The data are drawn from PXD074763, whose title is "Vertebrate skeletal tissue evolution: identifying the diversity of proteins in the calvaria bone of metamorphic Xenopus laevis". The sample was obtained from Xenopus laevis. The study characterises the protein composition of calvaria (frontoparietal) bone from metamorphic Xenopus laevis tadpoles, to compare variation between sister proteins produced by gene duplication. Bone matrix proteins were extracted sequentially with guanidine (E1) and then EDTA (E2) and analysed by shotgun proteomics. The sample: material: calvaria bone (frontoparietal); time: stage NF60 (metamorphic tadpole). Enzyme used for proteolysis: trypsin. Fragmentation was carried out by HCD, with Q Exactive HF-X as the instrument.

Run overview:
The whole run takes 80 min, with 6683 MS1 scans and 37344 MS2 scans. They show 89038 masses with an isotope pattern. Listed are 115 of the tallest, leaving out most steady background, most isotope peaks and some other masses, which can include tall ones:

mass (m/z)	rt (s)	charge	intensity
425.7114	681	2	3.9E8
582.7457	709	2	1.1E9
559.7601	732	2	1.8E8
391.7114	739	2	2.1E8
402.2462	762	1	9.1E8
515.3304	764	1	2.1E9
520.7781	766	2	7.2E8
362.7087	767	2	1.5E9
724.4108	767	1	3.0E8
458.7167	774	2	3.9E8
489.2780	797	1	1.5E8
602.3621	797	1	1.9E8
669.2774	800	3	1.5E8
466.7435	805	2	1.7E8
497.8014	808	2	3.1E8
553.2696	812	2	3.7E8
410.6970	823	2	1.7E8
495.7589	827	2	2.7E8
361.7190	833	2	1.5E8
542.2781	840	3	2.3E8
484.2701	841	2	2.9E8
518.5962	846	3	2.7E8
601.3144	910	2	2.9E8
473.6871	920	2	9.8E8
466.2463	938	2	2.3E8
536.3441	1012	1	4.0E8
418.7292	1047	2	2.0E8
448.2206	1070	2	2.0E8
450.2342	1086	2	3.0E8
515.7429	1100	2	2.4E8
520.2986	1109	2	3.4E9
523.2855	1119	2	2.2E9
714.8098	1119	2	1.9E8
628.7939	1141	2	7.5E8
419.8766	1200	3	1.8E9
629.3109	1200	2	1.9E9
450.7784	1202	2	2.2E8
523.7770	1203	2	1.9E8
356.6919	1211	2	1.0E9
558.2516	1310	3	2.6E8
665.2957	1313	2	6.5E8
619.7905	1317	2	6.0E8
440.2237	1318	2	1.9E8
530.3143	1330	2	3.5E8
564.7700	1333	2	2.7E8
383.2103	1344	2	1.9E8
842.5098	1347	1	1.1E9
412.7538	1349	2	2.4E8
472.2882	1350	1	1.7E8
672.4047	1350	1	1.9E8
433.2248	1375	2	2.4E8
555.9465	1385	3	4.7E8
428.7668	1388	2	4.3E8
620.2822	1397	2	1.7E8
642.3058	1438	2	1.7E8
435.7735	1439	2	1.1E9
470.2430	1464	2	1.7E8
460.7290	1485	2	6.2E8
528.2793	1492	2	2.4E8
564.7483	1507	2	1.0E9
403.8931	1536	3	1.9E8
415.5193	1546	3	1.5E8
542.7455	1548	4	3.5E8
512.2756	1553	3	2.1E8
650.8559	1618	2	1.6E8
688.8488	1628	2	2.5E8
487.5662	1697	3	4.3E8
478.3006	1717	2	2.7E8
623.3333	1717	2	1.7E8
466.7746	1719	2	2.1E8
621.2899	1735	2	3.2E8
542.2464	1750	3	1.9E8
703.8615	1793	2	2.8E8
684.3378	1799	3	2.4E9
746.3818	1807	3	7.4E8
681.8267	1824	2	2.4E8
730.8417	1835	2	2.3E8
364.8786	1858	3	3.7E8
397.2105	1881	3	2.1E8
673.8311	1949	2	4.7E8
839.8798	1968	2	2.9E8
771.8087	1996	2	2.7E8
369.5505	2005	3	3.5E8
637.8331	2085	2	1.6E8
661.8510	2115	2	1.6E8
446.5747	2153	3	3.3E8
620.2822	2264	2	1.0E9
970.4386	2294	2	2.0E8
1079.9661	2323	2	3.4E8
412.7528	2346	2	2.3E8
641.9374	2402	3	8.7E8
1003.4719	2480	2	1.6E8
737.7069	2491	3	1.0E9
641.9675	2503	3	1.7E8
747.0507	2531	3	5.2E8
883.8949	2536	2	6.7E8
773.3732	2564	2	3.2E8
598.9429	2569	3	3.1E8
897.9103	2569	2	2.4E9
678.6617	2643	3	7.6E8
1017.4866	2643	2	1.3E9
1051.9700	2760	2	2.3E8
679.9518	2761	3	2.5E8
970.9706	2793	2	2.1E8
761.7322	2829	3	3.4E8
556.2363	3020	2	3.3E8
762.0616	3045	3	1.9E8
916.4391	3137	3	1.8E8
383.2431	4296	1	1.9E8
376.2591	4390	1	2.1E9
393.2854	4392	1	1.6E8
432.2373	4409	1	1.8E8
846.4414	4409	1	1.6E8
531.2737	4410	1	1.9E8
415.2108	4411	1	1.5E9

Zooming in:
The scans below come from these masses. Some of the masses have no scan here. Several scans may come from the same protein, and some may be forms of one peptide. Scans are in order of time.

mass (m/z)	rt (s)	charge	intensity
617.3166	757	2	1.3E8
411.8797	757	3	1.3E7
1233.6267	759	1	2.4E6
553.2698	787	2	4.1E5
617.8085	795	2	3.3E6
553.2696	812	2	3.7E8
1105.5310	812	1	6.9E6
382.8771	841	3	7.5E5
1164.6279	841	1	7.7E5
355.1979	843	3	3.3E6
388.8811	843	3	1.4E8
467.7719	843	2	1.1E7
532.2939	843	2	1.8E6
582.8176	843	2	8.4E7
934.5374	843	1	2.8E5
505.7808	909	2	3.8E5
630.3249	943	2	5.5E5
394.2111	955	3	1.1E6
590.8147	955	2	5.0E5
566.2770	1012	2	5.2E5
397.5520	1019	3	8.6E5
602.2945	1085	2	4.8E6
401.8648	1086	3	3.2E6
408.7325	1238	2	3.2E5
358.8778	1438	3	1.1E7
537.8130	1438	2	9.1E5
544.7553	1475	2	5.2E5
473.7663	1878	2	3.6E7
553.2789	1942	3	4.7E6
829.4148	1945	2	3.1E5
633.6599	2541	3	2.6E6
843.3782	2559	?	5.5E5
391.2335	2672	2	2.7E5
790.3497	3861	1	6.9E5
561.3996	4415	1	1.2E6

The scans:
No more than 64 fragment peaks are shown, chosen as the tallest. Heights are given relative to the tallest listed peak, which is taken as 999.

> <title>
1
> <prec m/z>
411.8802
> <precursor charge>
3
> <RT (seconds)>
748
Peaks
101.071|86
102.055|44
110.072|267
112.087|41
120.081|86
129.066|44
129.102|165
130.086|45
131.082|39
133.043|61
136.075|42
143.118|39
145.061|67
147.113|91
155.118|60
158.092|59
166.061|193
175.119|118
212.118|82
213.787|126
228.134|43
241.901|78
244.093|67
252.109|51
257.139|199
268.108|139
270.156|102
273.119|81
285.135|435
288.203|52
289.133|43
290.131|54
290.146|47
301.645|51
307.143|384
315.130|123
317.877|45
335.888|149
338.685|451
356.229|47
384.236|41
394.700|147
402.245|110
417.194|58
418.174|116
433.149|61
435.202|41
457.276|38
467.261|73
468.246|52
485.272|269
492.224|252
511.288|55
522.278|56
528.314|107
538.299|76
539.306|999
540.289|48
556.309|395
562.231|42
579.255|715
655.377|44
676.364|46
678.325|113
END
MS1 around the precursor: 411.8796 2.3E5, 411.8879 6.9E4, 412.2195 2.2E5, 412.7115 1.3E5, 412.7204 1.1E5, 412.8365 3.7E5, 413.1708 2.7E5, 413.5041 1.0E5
Likeliest peptide: KLNEAVSGQC[+57.0215]K 0.99
From: Fetuin-B (fetub.L, A0A1L8GA27)
Ions assigned:
101.071: immonium Q
102.055: immonium E
129.102: y1-H2O
130.086: y1-NH3
133.043: immonium C(cam)
147.113: y1
273.119: int SGQ
289.133: y2-H2O
290.131: y5^2
307.143: y2
315.130: int NEA
356.229: b3
417.194: y3-H2O
418.174: y3-NH3
433.149: int SGQC[+57.0215]
435.202: y3
457.276: a4
467.261: b4-H2O
468.246: b4-NH3
485.272: b4
492.224: y4
528.314: a5
538.299: b5-H2O
556.309: b5
562.231: y5-NH3
579.255: y5
655.377: b6
678.325: y6

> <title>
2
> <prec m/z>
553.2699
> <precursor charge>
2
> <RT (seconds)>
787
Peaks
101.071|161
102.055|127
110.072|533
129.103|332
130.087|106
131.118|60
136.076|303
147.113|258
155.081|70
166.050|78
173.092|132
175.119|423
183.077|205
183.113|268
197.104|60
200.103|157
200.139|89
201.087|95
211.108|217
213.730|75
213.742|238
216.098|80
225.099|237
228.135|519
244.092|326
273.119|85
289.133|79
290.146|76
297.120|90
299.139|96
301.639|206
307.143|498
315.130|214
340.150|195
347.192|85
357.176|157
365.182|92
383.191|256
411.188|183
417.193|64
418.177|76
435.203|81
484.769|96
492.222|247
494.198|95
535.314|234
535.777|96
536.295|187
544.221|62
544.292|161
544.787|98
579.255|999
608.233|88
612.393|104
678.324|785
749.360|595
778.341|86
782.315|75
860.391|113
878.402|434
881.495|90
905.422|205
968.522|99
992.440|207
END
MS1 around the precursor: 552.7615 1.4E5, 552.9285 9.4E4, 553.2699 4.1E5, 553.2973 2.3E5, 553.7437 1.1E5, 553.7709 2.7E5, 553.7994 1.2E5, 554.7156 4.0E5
Compared with scan 1, the neutral mass is about 128.09 Da lighter. Recurring here: that scan's y1, y2, y3, y4, y5 and y6. Moved by the same mass: that scan's b3 to 228.135 (b2 here), b4 to 357.176 (b3 here).
Likeliest peptide: LNEAVSGQC[+57.0215]K 0.99
From: Fetuin-B (fetub.L, A0A1L8GA27)
Ions assigned:
101.071: immonium Q
102.055: immonium E
129.103: y1-H2O
130.087: y1-NH3
147.113: y1
173.092: int EA-CO
183.077: int EA-H2O
200.139: a2
201.087: int EA
211.108: b2-NH3
216.098: int NE-CO
228.135: b2
244.092: int NE
273.119: int SGQ
289.133: y2-H2O
297.120: int NEA-H2O
307.143: y2
315.130: int NEA
340.150: b3-NH3
357.176: b3
411.188: b4-NH3
417.193: y3-H2O
418.177: y3-NH3
435.203: y3
492.222: y4
579.255: y5
678.324: y6
749.360: y7
860.391: y8-H2O
878.402: y8
992.440: y9

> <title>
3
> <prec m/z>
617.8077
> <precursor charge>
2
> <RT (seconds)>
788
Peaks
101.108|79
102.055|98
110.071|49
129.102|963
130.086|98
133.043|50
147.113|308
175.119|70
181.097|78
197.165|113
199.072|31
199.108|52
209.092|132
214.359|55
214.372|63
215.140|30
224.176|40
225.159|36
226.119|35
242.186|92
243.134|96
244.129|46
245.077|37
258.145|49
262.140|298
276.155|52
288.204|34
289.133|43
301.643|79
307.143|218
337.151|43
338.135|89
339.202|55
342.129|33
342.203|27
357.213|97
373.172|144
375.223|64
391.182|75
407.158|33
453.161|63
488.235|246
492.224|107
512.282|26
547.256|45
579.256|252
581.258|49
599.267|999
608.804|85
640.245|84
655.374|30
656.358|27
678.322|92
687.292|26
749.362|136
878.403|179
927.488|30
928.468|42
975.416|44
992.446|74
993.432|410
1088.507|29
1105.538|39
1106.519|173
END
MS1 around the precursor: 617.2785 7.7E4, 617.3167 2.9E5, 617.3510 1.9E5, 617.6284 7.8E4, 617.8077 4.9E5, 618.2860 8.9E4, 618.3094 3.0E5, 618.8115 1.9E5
Against scan 1, this peptide measures about 0.98 Da heavier. Shared peaks include scan 1's y1, y2, y4, y5 and y6. Shifted by that mass: that scan's b3 to 357.213, b6 to 656.358.
Likeliest peptide: KLN[+0.9840]EAVSGQC[+57.0215]K 0.99
From: Fetuin-B (fetub.L, A0A1L8GA27)
Ions assigned:
101.108: a1
102.055: immonium E
129.102: y1-H2O
130.086: y1-NH3
133.043: immonium C(cam)
147.113: y1
224.176: b2-H2O
225.159: b2-NH3
226.119: int VSG-H2O
242.186: b2
244.129: int VSG
258.145: int AVS
289.133: y2-H2O
307.143: y2
339.202: b3-H2O
357.213: b3
492.224: y4
579.256: y5
608.804: precursor-H2O^2
656.358: b6
678.322: y6
749.362: y7
878.403: y8
928.468: b9
975.416: y9-H2O
993.432: y9
1088.507: b10
1106.519: y10

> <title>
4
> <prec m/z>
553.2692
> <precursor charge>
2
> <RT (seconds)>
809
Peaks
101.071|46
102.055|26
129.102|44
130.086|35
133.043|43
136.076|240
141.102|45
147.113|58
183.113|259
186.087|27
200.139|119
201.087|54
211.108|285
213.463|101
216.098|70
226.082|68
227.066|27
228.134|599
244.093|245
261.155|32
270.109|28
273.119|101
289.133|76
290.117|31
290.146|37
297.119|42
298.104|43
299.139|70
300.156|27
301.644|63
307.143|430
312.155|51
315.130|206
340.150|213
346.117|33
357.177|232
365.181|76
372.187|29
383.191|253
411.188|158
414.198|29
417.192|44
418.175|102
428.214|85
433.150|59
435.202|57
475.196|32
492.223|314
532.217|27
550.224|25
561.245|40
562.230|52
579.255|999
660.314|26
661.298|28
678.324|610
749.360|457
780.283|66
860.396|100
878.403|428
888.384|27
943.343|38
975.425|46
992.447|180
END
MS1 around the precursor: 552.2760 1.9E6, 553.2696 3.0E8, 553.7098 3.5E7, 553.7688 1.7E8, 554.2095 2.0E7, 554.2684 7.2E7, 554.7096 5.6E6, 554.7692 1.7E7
Same precursor as scan 2 and at about the same time. The peaks in common include scan 2's y2, y3, y4, y5, y6, y7, y8 and y9.
Likeliest peptide: LNEAVSGQC[+57.0215]K 0.99
From: Fetuin-B (fetub.L, A0A1L8GA27)
Ions assigned:
101.071: immonium Q
102.055: immonium E
129.102: y1-H2O
130.086: y1-NH3
133.043: immonium C(cam)
147.113: y1
186.087: int GQ
200.139: a2
201.087: int EA
211.108: b2-NH3
216.098: int NE-CO
226.082: int NE-H2O
228.134: b2
244.093: int NE
273.119: int SGQ
289.133: y2-H2O
290.117: y2-NH3
297.119: int NEA-H2O
300.156: int EAV
307.143: y2
315.130: int NEA
340.150: b3-NH3
346.117: int GQC[+57.0215]
357.177: b3
372.187: int VSGQ
411.188: b4-NH3
414.198: int NEAV
417.192: y3-H2O
418.175: y3-NH3
428.214: b4
433.150: int SGQC[+57.0215]
435.202: y3
475.196: y4-NH3
492.223: y4
561.245: y5-H2O
562.230: y5-NH3
579.255: y5
660.314: y6-H2O
661.298: y6-NH3
678.324: y6
749.360: y7
860.396: y8-H2O
878.403: y8
975.425: y9-NH3
992.447: y9

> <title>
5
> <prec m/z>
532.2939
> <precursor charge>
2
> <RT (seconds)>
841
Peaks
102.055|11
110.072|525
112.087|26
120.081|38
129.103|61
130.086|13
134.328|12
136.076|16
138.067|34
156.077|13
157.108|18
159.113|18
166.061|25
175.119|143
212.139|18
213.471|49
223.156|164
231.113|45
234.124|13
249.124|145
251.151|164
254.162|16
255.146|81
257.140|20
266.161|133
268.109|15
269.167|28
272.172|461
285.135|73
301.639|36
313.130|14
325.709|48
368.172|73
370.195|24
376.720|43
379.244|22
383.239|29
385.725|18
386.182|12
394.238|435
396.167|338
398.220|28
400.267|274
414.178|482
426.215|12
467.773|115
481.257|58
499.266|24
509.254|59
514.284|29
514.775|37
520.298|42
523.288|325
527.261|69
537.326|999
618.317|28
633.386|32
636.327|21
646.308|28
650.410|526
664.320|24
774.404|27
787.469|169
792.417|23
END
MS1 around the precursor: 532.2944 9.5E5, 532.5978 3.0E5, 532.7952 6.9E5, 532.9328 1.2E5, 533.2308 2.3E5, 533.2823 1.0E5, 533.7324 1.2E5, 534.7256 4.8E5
Likeliest peptide: EFHIHKPR 0.99
From: Fetuin-B (fetub.L, A0A1L8GA27)
Ions assigned:
102.055: a1
110.072: immonium H
112.087: immonium R-NH3
120.081: immonium F
157.108: y1-H2O
175.119: y1
223.156: int HI-CO
249.124: a2
251.151: int HI
254.162: y2-H2O
255.146: y2-NH3
257.140: int FH-CO
266.161: int HK
269.167: y4^2
272.172: y2
285.135: int FH
325.709: y5^2
379.244: int IHK
383.239: y3-NH3
385.725: y6-NH3^2
386.182: a3
394.238: y6^2
396.167: b3-H2O
398.220: int FHI
400.267: y3
414.178: b3
467.773: y7^2
499.266: a4
509.254: b4-H2O
520.298: y4-NH3
523.288: precursor-H2O^2
527.261: b4
537.326: y4
633.386: y5-NH3
636.327: a5
646.308: b5-H2O
650.410: y5
664.320: b5
774.404: b6-H2O
787.469: y6
792.417: b6

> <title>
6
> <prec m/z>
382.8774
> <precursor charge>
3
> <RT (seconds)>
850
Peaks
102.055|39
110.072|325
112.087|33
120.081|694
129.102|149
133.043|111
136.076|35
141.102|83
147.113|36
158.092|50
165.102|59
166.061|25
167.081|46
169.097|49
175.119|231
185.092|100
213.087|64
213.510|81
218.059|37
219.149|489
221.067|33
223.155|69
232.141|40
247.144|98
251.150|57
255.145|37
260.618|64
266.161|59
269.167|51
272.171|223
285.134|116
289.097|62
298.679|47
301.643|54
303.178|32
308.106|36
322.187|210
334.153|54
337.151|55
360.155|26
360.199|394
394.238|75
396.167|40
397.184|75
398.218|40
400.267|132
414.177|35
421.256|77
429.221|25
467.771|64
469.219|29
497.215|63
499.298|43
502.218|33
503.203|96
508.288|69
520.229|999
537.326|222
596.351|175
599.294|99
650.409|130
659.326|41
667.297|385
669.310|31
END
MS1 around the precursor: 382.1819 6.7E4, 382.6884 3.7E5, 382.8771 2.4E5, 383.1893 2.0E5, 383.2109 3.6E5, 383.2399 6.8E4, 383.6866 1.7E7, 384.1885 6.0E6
Relative to scan 5, this peptide measures about 83.04 Da heavier. The two peak together, so the shorter may have broken off the longer in the ion source. The peaks in common include that scan's y1, y2, y3, y4, y4^2, y5, y6^2 and y7^2. Moved by the same mass: scan 5's b3 to 497.215 (b4 here).
Likeliest peptide: TE[-18.0106]FHIHKPR 0.70; else T[-18.0106]EFHIHKPR 0.20
The doubt is over which residue is modified.
From: Fetuin-B (fetub.L, A0A1L8GA27)
Ions assigned (first sequence):
110.072: immonium H
112.087: immonium R-NH3
120.081: immonium F
158.092: y1-NH3
175.119: y1
185.092: a2
213.087: b2
255.145: y2-NH3
269.167: y4^2
272.171: y2
360.155: b3
394.238: y6^2
396.167: int E[-18.0106]FH
398.218: int FHI
400.267: y3
429.221: b7-H2O^2
467.771: y7^2
469.219: a4
497.215: b4
537.326: y4
650.409: y5

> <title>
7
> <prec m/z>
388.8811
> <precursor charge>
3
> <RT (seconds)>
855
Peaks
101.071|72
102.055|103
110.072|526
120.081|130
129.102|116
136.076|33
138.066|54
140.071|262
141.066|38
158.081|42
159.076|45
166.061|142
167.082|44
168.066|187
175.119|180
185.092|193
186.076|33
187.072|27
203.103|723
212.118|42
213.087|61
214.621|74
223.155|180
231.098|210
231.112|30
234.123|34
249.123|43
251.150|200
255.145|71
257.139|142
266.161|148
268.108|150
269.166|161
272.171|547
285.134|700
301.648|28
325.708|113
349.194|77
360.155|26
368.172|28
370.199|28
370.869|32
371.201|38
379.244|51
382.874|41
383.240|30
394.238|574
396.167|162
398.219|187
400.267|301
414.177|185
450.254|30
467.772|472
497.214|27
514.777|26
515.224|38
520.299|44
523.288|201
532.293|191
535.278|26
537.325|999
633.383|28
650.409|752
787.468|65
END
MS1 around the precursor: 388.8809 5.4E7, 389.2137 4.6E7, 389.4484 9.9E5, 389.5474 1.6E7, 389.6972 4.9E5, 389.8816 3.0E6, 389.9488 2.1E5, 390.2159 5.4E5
Relative to scan 5, the neutral mass is about 101.05 Da heavier. The two peak together, so the shorter may have broken off the longer in the ion source. The peaks in common include that scan's y3, y4, y4^2, y5, y5^2, y6, y6^2 and y7^2. Shifted by that mass: scan 5's b3 to 515.224 (b4 here).
Likeliest peptide: TEFHIHKPR 0.99
From: Fetuin-B (fetub.L, A0A1L8GA27)
Ions assigned:
102.055: immonium E
110.072: immonium H
120.081: immonium F
175.119: y1
203.103: a2
213.087: b2-H2O
223.155: int HI-CO
231.098: b2
251.150: int HI
255.145: y2-NH3
257.139: int FH-CO
266.161: int HK
269.166: y4^2
272.171: y2
285.134: int FH
325.708: y5^2
360.155: b3-H2O
379.244: int IHK
382.874: precursor-H2O^3
383.240: y3-NH3
394.238: y6^2
396.167: int EFH-H2O
398.219: int FHI
400.267: y3
414.177: int EFH
467.772: y7^2
497.214: b4-H2O
515.224: b4
520.299: y4-NH3
523.288: y8-H2O^2
532.293: y8^2
535.278: int FHIH
537.325: y4
633.383: y5-NH3
650.409: y5
787.468: y6

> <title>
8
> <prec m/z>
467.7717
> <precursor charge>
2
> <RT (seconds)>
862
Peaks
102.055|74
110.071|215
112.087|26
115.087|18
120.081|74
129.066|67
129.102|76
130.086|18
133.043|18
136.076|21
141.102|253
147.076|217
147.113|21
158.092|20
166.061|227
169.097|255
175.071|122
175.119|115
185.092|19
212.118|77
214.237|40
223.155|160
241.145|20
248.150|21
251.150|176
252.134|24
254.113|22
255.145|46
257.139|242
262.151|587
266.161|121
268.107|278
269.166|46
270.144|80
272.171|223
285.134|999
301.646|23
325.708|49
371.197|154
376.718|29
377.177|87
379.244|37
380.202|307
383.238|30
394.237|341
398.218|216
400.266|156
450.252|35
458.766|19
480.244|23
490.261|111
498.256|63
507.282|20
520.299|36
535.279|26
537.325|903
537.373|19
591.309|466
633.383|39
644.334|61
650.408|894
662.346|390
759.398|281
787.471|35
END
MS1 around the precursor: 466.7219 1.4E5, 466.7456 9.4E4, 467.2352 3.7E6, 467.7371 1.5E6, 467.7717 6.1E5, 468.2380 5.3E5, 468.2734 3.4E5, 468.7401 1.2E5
Relative to scan 5, this peptide measures about 129.04 Da lighter. The two peak together, so the shorter may have broken off the longer in the ion source. The peaks in common include that scan's y2, y3, y4, y4^2, y5, y5^2, y6 and y6^2. Shifted by that mass: scan 5's b3 to 285.134 (b2 here), b4 to 398.218 (b3 here), b5 to 535.279 (b4 here).
Likeliest peptide: FHIHKPR 0.99
From: Fetuin-B (fetub.L, A0A1L8GA27)
Ions assigned:
110.071: immonium H
112.087: immonium R-NH3
120.081: immonium F
158.092: y1-NH3
175.119: y1
223.155: int HI-CO
251.150: int HI
255.145: y2-NH3
257.139: a2
266.161: int HK
269.166: y4^2
272.171: y2
285.134: b2
325.708: y5^2
379.244: int IHK
383.238: y3-NH3
394.237: y6^2
398.218: b3
400.266: y3
458.766: precursor-H2O^2
507.282: a4
520.299: y4-NH3
535.279: b4
537.325: y4
633.383: y5-NH3
650.408: y5
787.471: y6

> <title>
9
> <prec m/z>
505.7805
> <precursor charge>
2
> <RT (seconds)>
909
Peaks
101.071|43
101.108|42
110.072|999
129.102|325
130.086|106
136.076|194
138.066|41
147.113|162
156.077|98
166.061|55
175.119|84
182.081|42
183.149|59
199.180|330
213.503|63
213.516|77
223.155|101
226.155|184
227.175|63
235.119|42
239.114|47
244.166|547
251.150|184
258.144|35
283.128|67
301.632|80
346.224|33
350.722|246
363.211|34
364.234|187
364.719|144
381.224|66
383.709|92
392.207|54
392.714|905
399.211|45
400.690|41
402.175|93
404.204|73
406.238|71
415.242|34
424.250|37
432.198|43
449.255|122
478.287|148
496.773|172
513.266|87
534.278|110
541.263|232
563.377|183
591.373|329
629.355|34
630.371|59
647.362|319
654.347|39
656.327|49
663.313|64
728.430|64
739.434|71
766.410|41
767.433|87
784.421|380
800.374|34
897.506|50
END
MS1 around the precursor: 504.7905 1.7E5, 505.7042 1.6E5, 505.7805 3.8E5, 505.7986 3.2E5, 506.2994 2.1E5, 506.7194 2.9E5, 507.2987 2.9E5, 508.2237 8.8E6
Likeliest peptide: RIAHLHTY 0.35; else none of these 0.65
From: Fetuin-B (fetub.L, A0A1L8GA27), if the peptide is right
Ions assigned:
110.072: immonium H
136.076: immonium Y
182.081: y1
283.128: y2
364.719: b6^2
402.175: y3-H2O
406.238: b7-H2O^2
415.242: b7^2
478.287: b4
496.773: precursor-H2O^2
563.377: a5
591.373: b5
728.430: b6

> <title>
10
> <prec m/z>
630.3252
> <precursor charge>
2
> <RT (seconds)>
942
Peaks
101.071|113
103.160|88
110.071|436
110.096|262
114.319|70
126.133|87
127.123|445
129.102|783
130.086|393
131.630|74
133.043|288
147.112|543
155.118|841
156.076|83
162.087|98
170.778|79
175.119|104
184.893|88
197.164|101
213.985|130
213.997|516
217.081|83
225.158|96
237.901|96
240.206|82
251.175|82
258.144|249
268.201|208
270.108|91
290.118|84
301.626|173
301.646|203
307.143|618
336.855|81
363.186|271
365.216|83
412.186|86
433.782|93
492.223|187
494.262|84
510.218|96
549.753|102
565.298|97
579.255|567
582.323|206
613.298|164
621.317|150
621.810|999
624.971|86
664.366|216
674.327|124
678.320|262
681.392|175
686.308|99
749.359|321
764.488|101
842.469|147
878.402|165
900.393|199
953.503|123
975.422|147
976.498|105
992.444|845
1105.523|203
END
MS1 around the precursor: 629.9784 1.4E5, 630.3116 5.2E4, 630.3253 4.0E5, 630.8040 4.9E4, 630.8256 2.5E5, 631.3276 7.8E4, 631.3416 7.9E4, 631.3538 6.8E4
Against scan 1, the neutral mass is about 26.02 Da heavier. Recurring here: that scan's y1, y2, y4, y5 and y6. Shifted by that mass: that scan's b5 to 582.323, b6 to 681.392.
Likeliest peptide: [+26.0157]-KLNEAVSGQC[+57.0215]K 0.90
From: Fetuin-B (fetub.L, A0A1L8GA27)
Ions assigned:
101.071: immonium Q
127.123: a1
129.102: y1-H2O
130.086: y1-NH3
133.043: immonium C(cam)
147.112: y1
155.118: b1
240.206: a2
251.175: b2-NH3
258.144: int AVS
268.201: b2
290.118: y2-NH3
307.143: y2
365.216: b3-NH3
492.223: y4
494.262: b4-NH3
565.298: b5-NH3
579.255: y5
582.323: b5
621.317: precursor-H2O^2
621.810: precursor-NH3^2
664.366: b6-NH3
678.320: y6
681.392: b6
749.359: y7
878.402: y8
953.503: b9
975.422: y9-NH3
992.444: y9
1105.523: y10

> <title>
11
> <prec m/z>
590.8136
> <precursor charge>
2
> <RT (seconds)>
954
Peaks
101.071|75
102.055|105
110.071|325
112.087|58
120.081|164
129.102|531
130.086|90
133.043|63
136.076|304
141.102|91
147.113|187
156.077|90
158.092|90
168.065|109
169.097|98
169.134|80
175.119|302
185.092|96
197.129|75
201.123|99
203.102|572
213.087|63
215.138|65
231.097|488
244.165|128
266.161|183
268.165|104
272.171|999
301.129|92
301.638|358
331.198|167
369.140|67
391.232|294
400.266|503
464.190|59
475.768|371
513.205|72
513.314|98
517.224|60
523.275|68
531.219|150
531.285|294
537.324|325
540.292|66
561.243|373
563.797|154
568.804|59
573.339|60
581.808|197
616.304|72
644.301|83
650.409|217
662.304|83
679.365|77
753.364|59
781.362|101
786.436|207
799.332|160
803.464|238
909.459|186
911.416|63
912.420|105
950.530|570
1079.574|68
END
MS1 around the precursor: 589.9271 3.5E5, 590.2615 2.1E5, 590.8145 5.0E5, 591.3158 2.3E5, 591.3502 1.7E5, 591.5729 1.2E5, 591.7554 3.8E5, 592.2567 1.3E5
Against scan 7, the neutral mass is about 15.99 Da heavier. Shared peaks include scan 7's b2, y1, y2, y3, y4 and y5. Moved by the same mass, divided by the ion's charge: that scan's b4 to 531.219, y6 to 803.464, y7^2 to 475.768, y8^2 to 540.292.
Likeliest peptide: TEFH[+15.9949]IHKPR 0.90
From: Fetuin-B (fetub.L, A0A1L8GA27)
Ions assigned:
102.055: immonium E
110.071: immonium H
112.087: immonium R-NH3
120.081: immonium F
158.092: y1-NH3
175.119: y1
203.102: a2
213.087: b2-H2O
231.097: b2
266.161: int HK
272.171: y2
301.129: int FH[+15.9949]
400.266: y3
475.768: y7^2
513.205: b4-H2O
531.219: b4
531.285: y8-H2O^2
537.324: y4
540.292: y8^2
581.808: precursor-H2O^2
616.304: a5
644.301: b5
650.409: y5
753.364: a6
781.362: b6
786.436: y6-NH3
803.464: y6
909.459: b7
950.530: y7
1079.574: y8

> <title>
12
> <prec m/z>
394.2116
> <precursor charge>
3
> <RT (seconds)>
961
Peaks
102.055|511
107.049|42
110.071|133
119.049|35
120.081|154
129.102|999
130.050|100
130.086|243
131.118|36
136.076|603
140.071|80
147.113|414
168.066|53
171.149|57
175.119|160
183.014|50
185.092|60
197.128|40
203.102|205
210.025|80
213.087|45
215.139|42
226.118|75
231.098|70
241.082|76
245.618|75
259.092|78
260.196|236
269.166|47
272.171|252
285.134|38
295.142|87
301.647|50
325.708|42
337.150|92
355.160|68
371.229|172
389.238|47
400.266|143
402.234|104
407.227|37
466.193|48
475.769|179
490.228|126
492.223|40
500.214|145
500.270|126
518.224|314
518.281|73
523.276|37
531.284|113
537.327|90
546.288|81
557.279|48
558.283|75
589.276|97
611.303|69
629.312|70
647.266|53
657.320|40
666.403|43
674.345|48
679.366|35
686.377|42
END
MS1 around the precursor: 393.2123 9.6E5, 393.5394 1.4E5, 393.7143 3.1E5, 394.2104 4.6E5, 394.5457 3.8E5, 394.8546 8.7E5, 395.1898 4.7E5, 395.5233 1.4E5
Same neutral mass as scan 11, at another charge and at about the same time. Recurring here: that scan's b2, y1, y2, y3, y4 and y7^2.
Likeliest peptide: TEFH[+15.9949]IHKPR 0.70; else none of these 0.30
From: Fetuin-B (fetub.L, A0A1L8GA27), if the peptide is right
Ions assigned:
102.055: immonium E
110.071: immonium H
120.081: immonium F
175.119: y1
203.102: a2
213.087: b2-H2O
231.098: b2
269.166: y4^2
272.171: y2
325.708: y5^2
400.266: y3
402.234: y6^2
475.769: y7^2
531.284: y8-H2O^2
537.327: y4

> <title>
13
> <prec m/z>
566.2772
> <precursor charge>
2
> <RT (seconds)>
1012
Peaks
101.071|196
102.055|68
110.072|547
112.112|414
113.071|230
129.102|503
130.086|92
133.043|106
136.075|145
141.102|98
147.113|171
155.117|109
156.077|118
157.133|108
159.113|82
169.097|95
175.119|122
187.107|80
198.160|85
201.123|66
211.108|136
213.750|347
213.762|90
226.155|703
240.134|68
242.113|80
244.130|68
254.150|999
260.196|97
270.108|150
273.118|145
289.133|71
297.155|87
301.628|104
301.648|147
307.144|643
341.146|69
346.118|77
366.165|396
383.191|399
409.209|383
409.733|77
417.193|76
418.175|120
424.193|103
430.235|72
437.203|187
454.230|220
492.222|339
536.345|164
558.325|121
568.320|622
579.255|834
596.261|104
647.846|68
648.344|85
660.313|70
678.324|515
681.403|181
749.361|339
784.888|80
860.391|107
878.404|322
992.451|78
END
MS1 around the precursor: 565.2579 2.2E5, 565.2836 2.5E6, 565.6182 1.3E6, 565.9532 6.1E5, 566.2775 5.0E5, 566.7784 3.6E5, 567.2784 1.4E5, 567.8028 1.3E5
Against scan 2, this peptide measures about 26.01 Da heavier. Recurring here: that scan's y1, y2, y4, y5, y6, y7, y8 and y9. Shifted by that mass: that scan's b2 to 254.150, b3 to 383.191.
Likeliest peptide: [+26.0157]-LNEAVSGQC[+57.0215]K 0.90
From: Fetuin-B (fetub.L, A0A1L8GA27)
Ions assigned:
101.071: immonium Q
102.055: immonium E
112.112: a1
129.102: y1-H2O
130.086: y1-NH3
133.043: immonium C(cam)
147.113: y1
159.113: int VS-CO
169.097: int VS-H2O
187.107: int VS
226.155: a2
244.130: int VSG
254.150: b2
273.118: int SGQ
289.133: y2-H2O
307.144: y2
346.118: int GQC[+57.0215]
366.165: b3-NH3
383.191: b3
417.193: y3-H2O
418.175: y3-NH3
437.203: b4-NH3
454.230: b4
492.222: y4
579.255: y5
660.313: y6-H2O
678.324: y6
749.361: y7
860.391: y8-H2O
878.404: y8
992.451: y9

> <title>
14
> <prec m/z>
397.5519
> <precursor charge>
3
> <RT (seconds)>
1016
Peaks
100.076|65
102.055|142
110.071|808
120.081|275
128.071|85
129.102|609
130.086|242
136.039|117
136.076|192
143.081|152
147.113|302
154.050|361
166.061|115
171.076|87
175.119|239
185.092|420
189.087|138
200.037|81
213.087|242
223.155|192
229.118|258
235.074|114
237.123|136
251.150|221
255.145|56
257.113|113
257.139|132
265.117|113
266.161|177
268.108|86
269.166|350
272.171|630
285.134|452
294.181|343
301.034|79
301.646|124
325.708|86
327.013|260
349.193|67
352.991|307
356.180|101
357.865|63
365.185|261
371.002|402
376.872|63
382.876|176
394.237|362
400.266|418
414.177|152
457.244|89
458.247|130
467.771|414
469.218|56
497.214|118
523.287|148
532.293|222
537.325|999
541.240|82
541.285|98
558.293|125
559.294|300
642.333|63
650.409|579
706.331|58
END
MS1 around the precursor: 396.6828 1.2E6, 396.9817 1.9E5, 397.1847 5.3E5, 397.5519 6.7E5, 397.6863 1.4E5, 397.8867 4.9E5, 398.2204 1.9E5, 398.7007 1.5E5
Compared with scan 7, this peptide measures about 26.01 Da heavier. The peaks in common include scan 7's y3, y4, y4^2, y5, y5^2, y6^2, y7^2 and y8^2. Shifted by that mass: scan 7's b2 to 257.113, b4 to 541.240.
Likeliest peptide: [+26.0157]-TEFHIHKPR 0.85; else none of these 0.15
From: Fetuin-B (fetub.L, A0A1L8GA27)
Ions assigned:
100.076: a1
102.055: immonium E
110.071: immonium H
120.081: immonium F
128.071: b1
175.119: y1
223.155: int HI-CO
229.118: a2
251.150: int HI
255.145: y2-NH3
257.113: b2
257.139: int FH-CO
266.161: int HK
269.166: y4^2
272.171: y2
285.134: int FH
325.708: y5^2
394.237: y6^2
400.266: y3
414.177: int EFH
467.771: y7^2
523.287: y8-H2O^2
532.293: y8^2
537.325: y4
541.240: b4
650.409: y5

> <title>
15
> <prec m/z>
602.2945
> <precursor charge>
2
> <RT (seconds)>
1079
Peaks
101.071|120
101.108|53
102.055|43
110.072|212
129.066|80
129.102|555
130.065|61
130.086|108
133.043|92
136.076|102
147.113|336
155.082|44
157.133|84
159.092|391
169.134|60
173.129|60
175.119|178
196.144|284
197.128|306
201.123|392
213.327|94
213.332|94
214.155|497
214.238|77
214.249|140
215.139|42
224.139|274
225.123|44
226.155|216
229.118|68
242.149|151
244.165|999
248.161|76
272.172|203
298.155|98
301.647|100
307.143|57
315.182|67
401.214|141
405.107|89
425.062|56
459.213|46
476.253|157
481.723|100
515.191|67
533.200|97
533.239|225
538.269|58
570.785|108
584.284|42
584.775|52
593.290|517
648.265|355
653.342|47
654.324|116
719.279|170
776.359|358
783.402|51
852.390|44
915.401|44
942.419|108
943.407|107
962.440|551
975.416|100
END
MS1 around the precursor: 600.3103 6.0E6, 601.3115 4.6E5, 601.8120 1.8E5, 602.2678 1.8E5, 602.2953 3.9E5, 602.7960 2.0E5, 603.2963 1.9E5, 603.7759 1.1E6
Likeliest peptide: QLWKDC[+57.0215]EPK 0.99
From: Fetuin-B (fetub.L, A0A1L8GA27)
Ions assigned:
101.071: a1
101.108: immonium K
102.055: immonium E
129.102: y1-H2O
130.086: y1-NH3
133.043: immonium C(cam)
147.113: y1
159.092: immonium W
214.155: a2
224.139: b2-H2O
225.123: b2-NH3
226.155: y2-H2O
242.149: b2
244.165: y2
315.182: int WK
405.107: int DC[+57.0215]E
481.723: y7^2
533.200: int KDC[+57.0215]E
533.239: y4
538.269: y8^2
593.290: precursor-H2O^2
648.265: y5
653.342: b5-H2O
654.324: b5-NH3
776.359: y6
942.419: b7-H2O
962.440: y7

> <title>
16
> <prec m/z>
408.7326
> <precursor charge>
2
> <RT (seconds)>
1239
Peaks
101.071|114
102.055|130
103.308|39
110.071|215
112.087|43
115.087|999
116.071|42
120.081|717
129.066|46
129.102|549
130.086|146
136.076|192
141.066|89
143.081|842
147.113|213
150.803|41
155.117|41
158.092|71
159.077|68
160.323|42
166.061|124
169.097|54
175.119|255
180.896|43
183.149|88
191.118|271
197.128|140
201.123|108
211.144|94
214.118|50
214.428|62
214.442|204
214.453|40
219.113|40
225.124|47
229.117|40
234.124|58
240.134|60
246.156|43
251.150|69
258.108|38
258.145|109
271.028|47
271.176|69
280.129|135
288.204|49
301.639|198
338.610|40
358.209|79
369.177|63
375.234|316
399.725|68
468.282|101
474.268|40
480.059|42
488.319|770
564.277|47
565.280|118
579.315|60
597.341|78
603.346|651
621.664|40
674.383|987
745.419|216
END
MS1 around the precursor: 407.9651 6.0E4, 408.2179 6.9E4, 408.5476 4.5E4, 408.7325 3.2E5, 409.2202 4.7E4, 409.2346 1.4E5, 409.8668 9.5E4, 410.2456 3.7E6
Likeliest peptide: AAADLSLR 0.99
From: Fetuin-B (fetub.L, A0A1L8GA27)
Ions assigned:
112.087: immonium R-NH3
115.087: a2
143.081: b2
158.092: y1-NH3
175.119: y1
201.123: int LS
214.118: b3
229.117: int DL
258.108: int AAD
271.176: y2-NH3
288.204: y2
358.209: y3-NH3
375.234: y3
399.725: precursor-H2O^2
488.319: y4
603.346: y5
674.383: y6
745.419: y7

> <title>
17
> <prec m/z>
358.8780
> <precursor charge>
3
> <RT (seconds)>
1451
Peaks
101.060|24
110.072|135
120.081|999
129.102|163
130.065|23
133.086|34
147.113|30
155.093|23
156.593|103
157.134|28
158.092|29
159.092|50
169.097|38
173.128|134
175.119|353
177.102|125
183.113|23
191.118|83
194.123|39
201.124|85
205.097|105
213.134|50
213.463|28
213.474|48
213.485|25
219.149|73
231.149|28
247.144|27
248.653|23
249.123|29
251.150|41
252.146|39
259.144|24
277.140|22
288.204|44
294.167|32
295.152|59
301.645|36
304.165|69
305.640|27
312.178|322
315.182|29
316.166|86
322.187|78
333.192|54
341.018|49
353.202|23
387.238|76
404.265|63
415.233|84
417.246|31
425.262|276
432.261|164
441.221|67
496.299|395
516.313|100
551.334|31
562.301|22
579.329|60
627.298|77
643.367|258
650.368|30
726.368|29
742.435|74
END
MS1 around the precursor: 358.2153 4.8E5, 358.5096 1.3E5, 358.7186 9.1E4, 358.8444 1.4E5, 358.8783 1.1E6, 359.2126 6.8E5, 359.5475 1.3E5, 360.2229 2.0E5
Likeliest peptide: KGFVFALHR 0.99
From: Fetuin-B (fetub.L, A0A1L8GA27)
Ions assigned:
110.072: immonium H
120.081: immonium F
156.593: y2^2
158.092: y1-NH3
169.097: b2-NH3
175.119: y1
177.102: int GF-CO
205.097: int GF
213.134: y3^2
219.149: int FV-CO
247.144: int FV
248.653: y4^2
251.150: int LH
294.167: y2-H2O
295.152: y2-NH3
304.165: int GFV
312.178: y2
315.182: b3-H2O
316.166: b3-NH3
322.187: y5^2
333.192: b3
353.202: precursor-NH3^3
404.265: a4
415.233: b4-NH3
425.262: y3
432.261: b4
496.299: y4
551.334: a5
562.301: b5-NH3
579.329: b5
643.367: y5
650.368: b6
742.435: y6

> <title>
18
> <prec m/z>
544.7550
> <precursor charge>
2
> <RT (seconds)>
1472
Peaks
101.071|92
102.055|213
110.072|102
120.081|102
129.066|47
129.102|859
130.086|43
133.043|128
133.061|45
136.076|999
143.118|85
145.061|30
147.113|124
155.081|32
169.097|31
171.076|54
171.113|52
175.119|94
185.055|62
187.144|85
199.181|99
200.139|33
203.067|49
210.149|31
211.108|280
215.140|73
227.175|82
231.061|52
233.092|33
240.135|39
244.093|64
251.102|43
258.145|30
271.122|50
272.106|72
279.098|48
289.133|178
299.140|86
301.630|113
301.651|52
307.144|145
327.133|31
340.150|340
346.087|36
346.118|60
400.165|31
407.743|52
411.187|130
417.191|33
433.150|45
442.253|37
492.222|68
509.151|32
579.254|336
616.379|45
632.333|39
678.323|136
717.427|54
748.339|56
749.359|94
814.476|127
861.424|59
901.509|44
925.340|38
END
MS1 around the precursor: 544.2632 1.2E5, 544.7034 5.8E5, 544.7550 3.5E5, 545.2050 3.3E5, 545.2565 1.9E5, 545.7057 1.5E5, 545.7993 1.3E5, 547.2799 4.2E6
Compared with scan 4, the neutral mass is about 17.03 Da lighter. Shared peaks include that scan's y1, y2, y4, y5, y6 and y7. Shifted by that mass: that scan's b2 to 211.108, b3 to 340.150, b4 to 411.187.
Likeliest peptide: LN[-17.0265]EAVSGQC[+57.0215]K 0.75; else none of these 0.25
From: Fetuin-B (fetub.L, A0A1L8GA27), if the peptide is right
Ions assigned:
101.071: immonium Q
102.055: immonium E
129.102: y1-H2O
130.086: y1-NH3
133.043: immonium C(cam)
147.113: y1
211.108: b2
240.135: int AVS-H2O
258.145: int AVS
289.133: y2-H2O
307.144: y2
340.150: b3
346.118: int GQC[+57.0215]
411.187: b4
417.191: y3-H2O
433.150: int SGQC[+57.0215]
492.222: y4
579.254: y5
678.323: y6
749.359: y7

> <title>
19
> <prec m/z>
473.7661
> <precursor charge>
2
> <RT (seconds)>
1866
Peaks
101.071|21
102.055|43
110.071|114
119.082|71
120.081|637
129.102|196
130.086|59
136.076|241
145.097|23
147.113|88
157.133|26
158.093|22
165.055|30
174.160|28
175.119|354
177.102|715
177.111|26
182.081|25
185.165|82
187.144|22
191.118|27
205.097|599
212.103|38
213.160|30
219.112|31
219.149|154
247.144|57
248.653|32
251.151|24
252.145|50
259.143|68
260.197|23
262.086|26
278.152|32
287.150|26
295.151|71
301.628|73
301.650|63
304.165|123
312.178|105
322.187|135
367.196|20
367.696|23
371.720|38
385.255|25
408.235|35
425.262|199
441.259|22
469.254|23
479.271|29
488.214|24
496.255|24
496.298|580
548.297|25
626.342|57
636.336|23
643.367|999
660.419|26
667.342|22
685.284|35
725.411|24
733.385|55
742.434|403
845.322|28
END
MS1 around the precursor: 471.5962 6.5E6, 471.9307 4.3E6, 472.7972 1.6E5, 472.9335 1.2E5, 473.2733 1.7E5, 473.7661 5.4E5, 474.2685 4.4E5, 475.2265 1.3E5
Relative to scan 17, this peptide measures about 128.09 Da lighter. The peaks in common include scan 17's y1, y2, y3, y4, y4^2, y5, y5^2 and y6. Shifted by that mass: that scan's b3 to 205.097 (b2 here), b4 to 304.165 (b3 here).
Likeliest peptide: GFVFALHR 0.99
From: Fetuin-B (fetub.L, A0A1L8GA27)
Ions assigned:
110.071: immonium H
120.081: immonium F
158.093: y1-NH3
175.119: y1
177.102: a2
191.118: int FA-CO
205.097: b2
219.112: int FA
219.149: int FV-CO
247.144: int FV
248.653: y4^2
251.151: int LH
295.151: y2-NH3
304.165: b3
312.178: y2
322.187: y5^2
371.720: y6^2
408.235: y3-NH3
425.262: y3
469.254: int FALH
479.271: y4-NH3
496.298: y4
626.342: y5-NH3
643.367: y5
725.411: y6-NH3
742.434: y6

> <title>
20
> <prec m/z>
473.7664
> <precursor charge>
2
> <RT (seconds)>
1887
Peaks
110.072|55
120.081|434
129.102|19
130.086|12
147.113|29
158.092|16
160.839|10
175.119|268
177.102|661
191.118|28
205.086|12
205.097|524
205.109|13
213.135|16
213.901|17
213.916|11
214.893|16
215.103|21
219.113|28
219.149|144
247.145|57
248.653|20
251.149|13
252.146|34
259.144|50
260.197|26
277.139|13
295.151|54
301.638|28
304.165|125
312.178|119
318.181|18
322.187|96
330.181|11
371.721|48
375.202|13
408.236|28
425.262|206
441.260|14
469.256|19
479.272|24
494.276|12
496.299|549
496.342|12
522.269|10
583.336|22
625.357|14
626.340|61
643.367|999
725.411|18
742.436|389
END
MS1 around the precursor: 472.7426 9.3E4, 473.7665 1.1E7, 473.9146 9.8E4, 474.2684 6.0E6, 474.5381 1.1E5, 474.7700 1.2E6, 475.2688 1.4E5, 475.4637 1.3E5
Same precursor as scan 19 and at about the same time. Recurring here: scan 19's y2, y3, y4, y4^2, y5, y5^2, y6 and y6^2.
Likeliest peptide: GFVFALHR 0.99
From: Fetuin-B (fetub.L, A0A1L8GA27)
Ions assigned:
110.072: immonium H
120.081: immonium F
158.092: y1-NH3
175.119: y1
177.102: a2
191.118: int FA-CO
205.097: b2
219.113: int FA
219.149: int FV-CO
247.145: int FV
248.653: y4^2
251.149: int LH
295.151: y2-NH3
304.165: b3
312.178: y2
318.181: int VFA
322.187: y5^2
371.721: y6^2
408.236: y3-NH3
425.262: y3
469.256: int FALH
479.272: y4-NH3
494.276: a5
496.299: y4
522.269: b5
626.340: y5-NH3
643.367: y5
725.411: y6-NH3
742.436: y6

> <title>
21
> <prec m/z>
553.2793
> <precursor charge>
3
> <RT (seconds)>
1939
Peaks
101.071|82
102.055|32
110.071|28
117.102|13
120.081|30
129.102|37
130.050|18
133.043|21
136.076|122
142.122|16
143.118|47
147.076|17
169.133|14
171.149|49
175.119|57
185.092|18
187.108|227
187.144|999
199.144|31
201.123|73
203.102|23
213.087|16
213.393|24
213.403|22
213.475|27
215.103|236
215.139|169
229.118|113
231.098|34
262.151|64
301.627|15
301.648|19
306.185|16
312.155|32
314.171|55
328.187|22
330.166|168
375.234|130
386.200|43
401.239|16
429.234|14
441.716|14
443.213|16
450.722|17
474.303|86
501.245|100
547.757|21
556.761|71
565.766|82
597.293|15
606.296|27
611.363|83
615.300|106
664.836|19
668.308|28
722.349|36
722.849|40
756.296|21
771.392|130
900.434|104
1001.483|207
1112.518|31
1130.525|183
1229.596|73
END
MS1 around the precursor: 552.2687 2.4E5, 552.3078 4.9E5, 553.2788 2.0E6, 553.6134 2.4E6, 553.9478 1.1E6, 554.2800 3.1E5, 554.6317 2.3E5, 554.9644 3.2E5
Likeliest peptide: TLDVVETEC[+57.0215]HVLSR 0.99
From: Fetuin-B (fetub.L, A0A1L8GA27)
Ions assigned:
102.055: immonium E
110.071: immonium H
133.043: immonium C(cam)
171.149: int VV-CO
175.119: y1
187.108: int DV-CO
187.144: a2
199.144: int VV
201.123: int LS
203.102: int ET-CO
213.087: int ET-H2O
215.103: int DV
215.139: b2
229.118: int LD
231.098: int ET
262.151: y2
306.185: y5^2
312.155: b3-H2O
314.171: int DVV
328.187: int LDV
330.166: b3
375.234: y3
386.200: y6^2
401.239: a4
429.234: b4
441.716: y7-H2O^2
443.213: int DVVE
450.722: y7^2
474.303: y4
501.245: y8^2
556.761: y9-H2O^2
565.766: y9^2
606.296: y10-H2O^2
611.363: y5
615.300: y10^2
664.836: y11^2
722.349: y12^2
722.849: y12^2 isotope
771.392: y6
900.434: y7
1001.483: y8
1112.518: y9-H2O
1130.525: y9
1229.596: y10

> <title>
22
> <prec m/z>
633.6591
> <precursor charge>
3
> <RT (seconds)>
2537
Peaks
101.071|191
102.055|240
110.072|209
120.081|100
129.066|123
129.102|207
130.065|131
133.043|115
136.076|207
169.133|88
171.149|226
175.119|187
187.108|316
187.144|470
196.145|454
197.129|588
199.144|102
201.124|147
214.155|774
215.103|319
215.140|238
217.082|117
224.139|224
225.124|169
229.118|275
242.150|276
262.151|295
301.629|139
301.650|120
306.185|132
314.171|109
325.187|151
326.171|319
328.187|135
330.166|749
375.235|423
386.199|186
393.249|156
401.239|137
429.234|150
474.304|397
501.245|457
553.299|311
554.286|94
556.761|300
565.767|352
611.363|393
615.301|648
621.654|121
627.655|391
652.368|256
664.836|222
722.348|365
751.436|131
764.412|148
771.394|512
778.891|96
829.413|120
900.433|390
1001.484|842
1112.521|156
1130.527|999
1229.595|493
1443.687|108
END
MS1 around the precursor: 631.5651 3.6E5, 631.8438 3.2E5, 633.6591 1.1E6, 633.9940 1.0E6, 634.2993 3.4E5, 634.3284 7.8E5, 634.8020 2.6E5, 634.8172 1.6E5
Compared with scan 21, the neutral mass is about 241.14 Da heavier. Recurring here: scan 21's y8, y8^2, y9, y9^2, y10, y10^2, y11^2 and y12^2.
Likeliest peptide: QLTLDVVETEC[+57.0215]HVLSR 0.99
From: Fetuin-B (fetub.L, A0A1L8GA27)
Ions assigned:
101.071: a1
102.055: immonium E
110.072: immonium H
133.043: immonium C(cam)
171.149: int VV-CO
175.119: y1
187.108: int DV-CO
187.144: int LT-CO
197.129: int LT-H2O
199.144: int VV
201.124: int LS
214.155: a2
215.103: int DV
215.140: int LT
224.139: b2-H2O
225.124: b2-NH3
229.118: int LD
242.150: b2
262.151: y2
306.185: y5^2
314.171: int DVV
325.187: b3-H2O
326.171: b3-NH3
328.187: int LDV
330.166: int TLD
375.235: y3
386.199: y6^2
429.234: int TLDV
474.304: y4
501.245: y8^2
553.299: b5-H2O
554.286: b5-NH3
556.761: y9-H2O^2
565.767: y9^2
611.363: y5
615.301: y10^2
627.655: precursor-H2O^3
652.368: b6-H2O
664.836: y11^2
722.348: y12^2
751.436: b7-H2O
771.394: y6
778.891: y13^2
829.413: y14^2
900.433: y7
1001.484: y8
1112.521: y9-H2O
1130.527: y9
1229.595: y10
1443.687: y12

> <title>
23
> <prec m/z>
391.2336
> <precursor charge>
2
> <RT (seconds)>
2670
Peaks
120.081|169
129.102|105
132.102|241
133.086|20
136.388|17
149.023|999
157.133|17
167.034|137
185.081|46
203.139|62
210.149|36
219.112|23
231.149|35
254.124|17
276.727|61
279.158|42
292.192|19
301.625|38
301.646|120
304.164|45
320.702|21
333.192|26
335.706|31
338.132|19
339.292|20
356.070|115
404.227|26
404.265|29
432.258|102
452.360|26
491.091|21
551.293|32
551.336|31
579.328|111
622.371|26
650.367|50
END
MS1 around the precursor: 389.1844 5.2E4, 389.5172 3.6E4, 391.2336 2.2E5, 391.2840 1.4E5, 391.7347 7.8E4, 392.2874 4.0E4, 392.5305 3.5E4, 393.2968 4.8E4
Compared with scan 17, the neutral mass is about 293.16 Da lighter. Recurring here: that scan's b3, b4, b5 and b6. Shifted by that mass: scan 17's y3 to 132.102 (y1 here), y4 to 203.139 (y2 here).
Likeliest peptide: KGFVFAL 0.95
From: Fetuin-B (fetub.L, A0A1L8GA27)
Ions assigned:
120.081: immonium F
132.102: y1
203.139: y2
304.164: int GFV
333.192: b3
404.265: a4
432.258: b4
551.336: a5
579.328: b5
622.371: a6
650.367: b6

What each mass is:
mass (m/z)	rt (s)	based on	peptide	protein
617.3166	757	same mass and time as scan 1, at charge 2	KLNEAVSGQC[+57.0215]K	fetub.L
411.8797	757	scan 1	KLNEAVSGQC[+57.0215]K	fetub.L
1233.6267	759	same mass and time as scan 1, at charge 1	KLNEAVSGQC[+57.0215]K	fetub.L
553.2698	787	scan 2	LNEAVSGQC[+57.0215]K	fetub.L
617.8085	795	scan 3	KLN[+0.9840]EAVSGQC[+57.0215]K	fetub.L
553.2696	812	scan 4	LNEAVSGQC[+57.0215]K	fetub.L
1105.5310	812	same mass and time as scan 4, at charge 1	LNEAVSGQC[+57.0215]K	fetub.L
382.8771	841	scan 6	TE[-18.0106]FHIHKPR (site uncertain)	fetub.L
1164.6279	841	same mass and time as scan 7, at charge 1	TEFHIHKPR	fetub.L
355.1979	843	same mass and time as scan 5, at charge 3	EFHIHKPR	fetub.L
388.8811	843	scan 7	TEFHIHKPR	fetub.L
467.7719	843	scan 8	FHIHKPR	fetub.L
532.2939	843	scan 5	EFHIHKPR	fetub.L
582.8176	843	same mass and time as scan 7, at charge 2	TEFHIHKPR	fetub.L
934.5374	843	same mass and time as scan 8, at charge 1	FHIHKPR	fetub.L
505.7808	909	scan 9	RIAHLHTY (only a guess)	fetub.L, if the peptide is right
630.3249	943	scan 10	[+26.0157]-KLNEAVSGQC[+57.0215]K	fetub.L
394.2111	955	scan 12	TEFH[+15.9949]IHKPR (uncertain)	fetub.L, if the peptide is right
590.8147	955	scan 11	TEFH[+15.9949]IHKPR	fetub.L
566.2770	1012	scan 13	[+26.0157]-LNEAVSGQC[+57.0215]K	fetub.L
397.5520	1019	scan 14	[+26.0157]-TEFHIHKPR	fetub.L
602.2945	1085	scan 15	QLWKDC[+57.0215]EPK	fetub.L
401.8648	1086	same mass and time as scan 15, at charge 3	QLWKDC[+57.0215]EPK	fetub.L
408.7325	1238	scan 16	AAADLSLR	fetub.L
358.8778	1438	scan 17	KGFVFALHR	fetub.L
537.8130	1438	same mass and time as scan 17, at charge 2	KGFVFALHR	fetub.L
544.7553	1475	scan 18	LN[-17.0265]EAVSGQC[+57.0215]K (uncertain)	fetub.L, if the peptide is right
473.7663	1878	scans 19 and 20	GFVFALHR	fetub.L
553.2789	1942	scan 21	TLDVVETEC[+57.0215]HVLSR	fetub.L
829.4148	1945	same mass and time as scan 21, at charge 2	TLDVVETEC[+57.0215]HVLSR	fetub.L
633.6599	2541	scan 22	QLTLDVVETEC[+57.0215]HVLSR	fetub.L
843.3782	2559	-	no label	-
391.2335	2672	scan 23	KGFVFAL	fetub.L
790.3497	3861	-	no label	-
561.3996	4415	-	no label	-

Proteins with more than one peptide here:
- Scans 1, 2, 3, 4, 5, 6, 7, 8, 10, 11, 13, 14, 15, 16, 17, 19, 20, 21, 22 and 23: 12 peptides of Fetuin-B (fetub.L, A0A1L8GA27). These scans cover residues 43-50, 58-66 and 83-127 of its 429 residues. Scans 9, 12 and 18 may belong here too.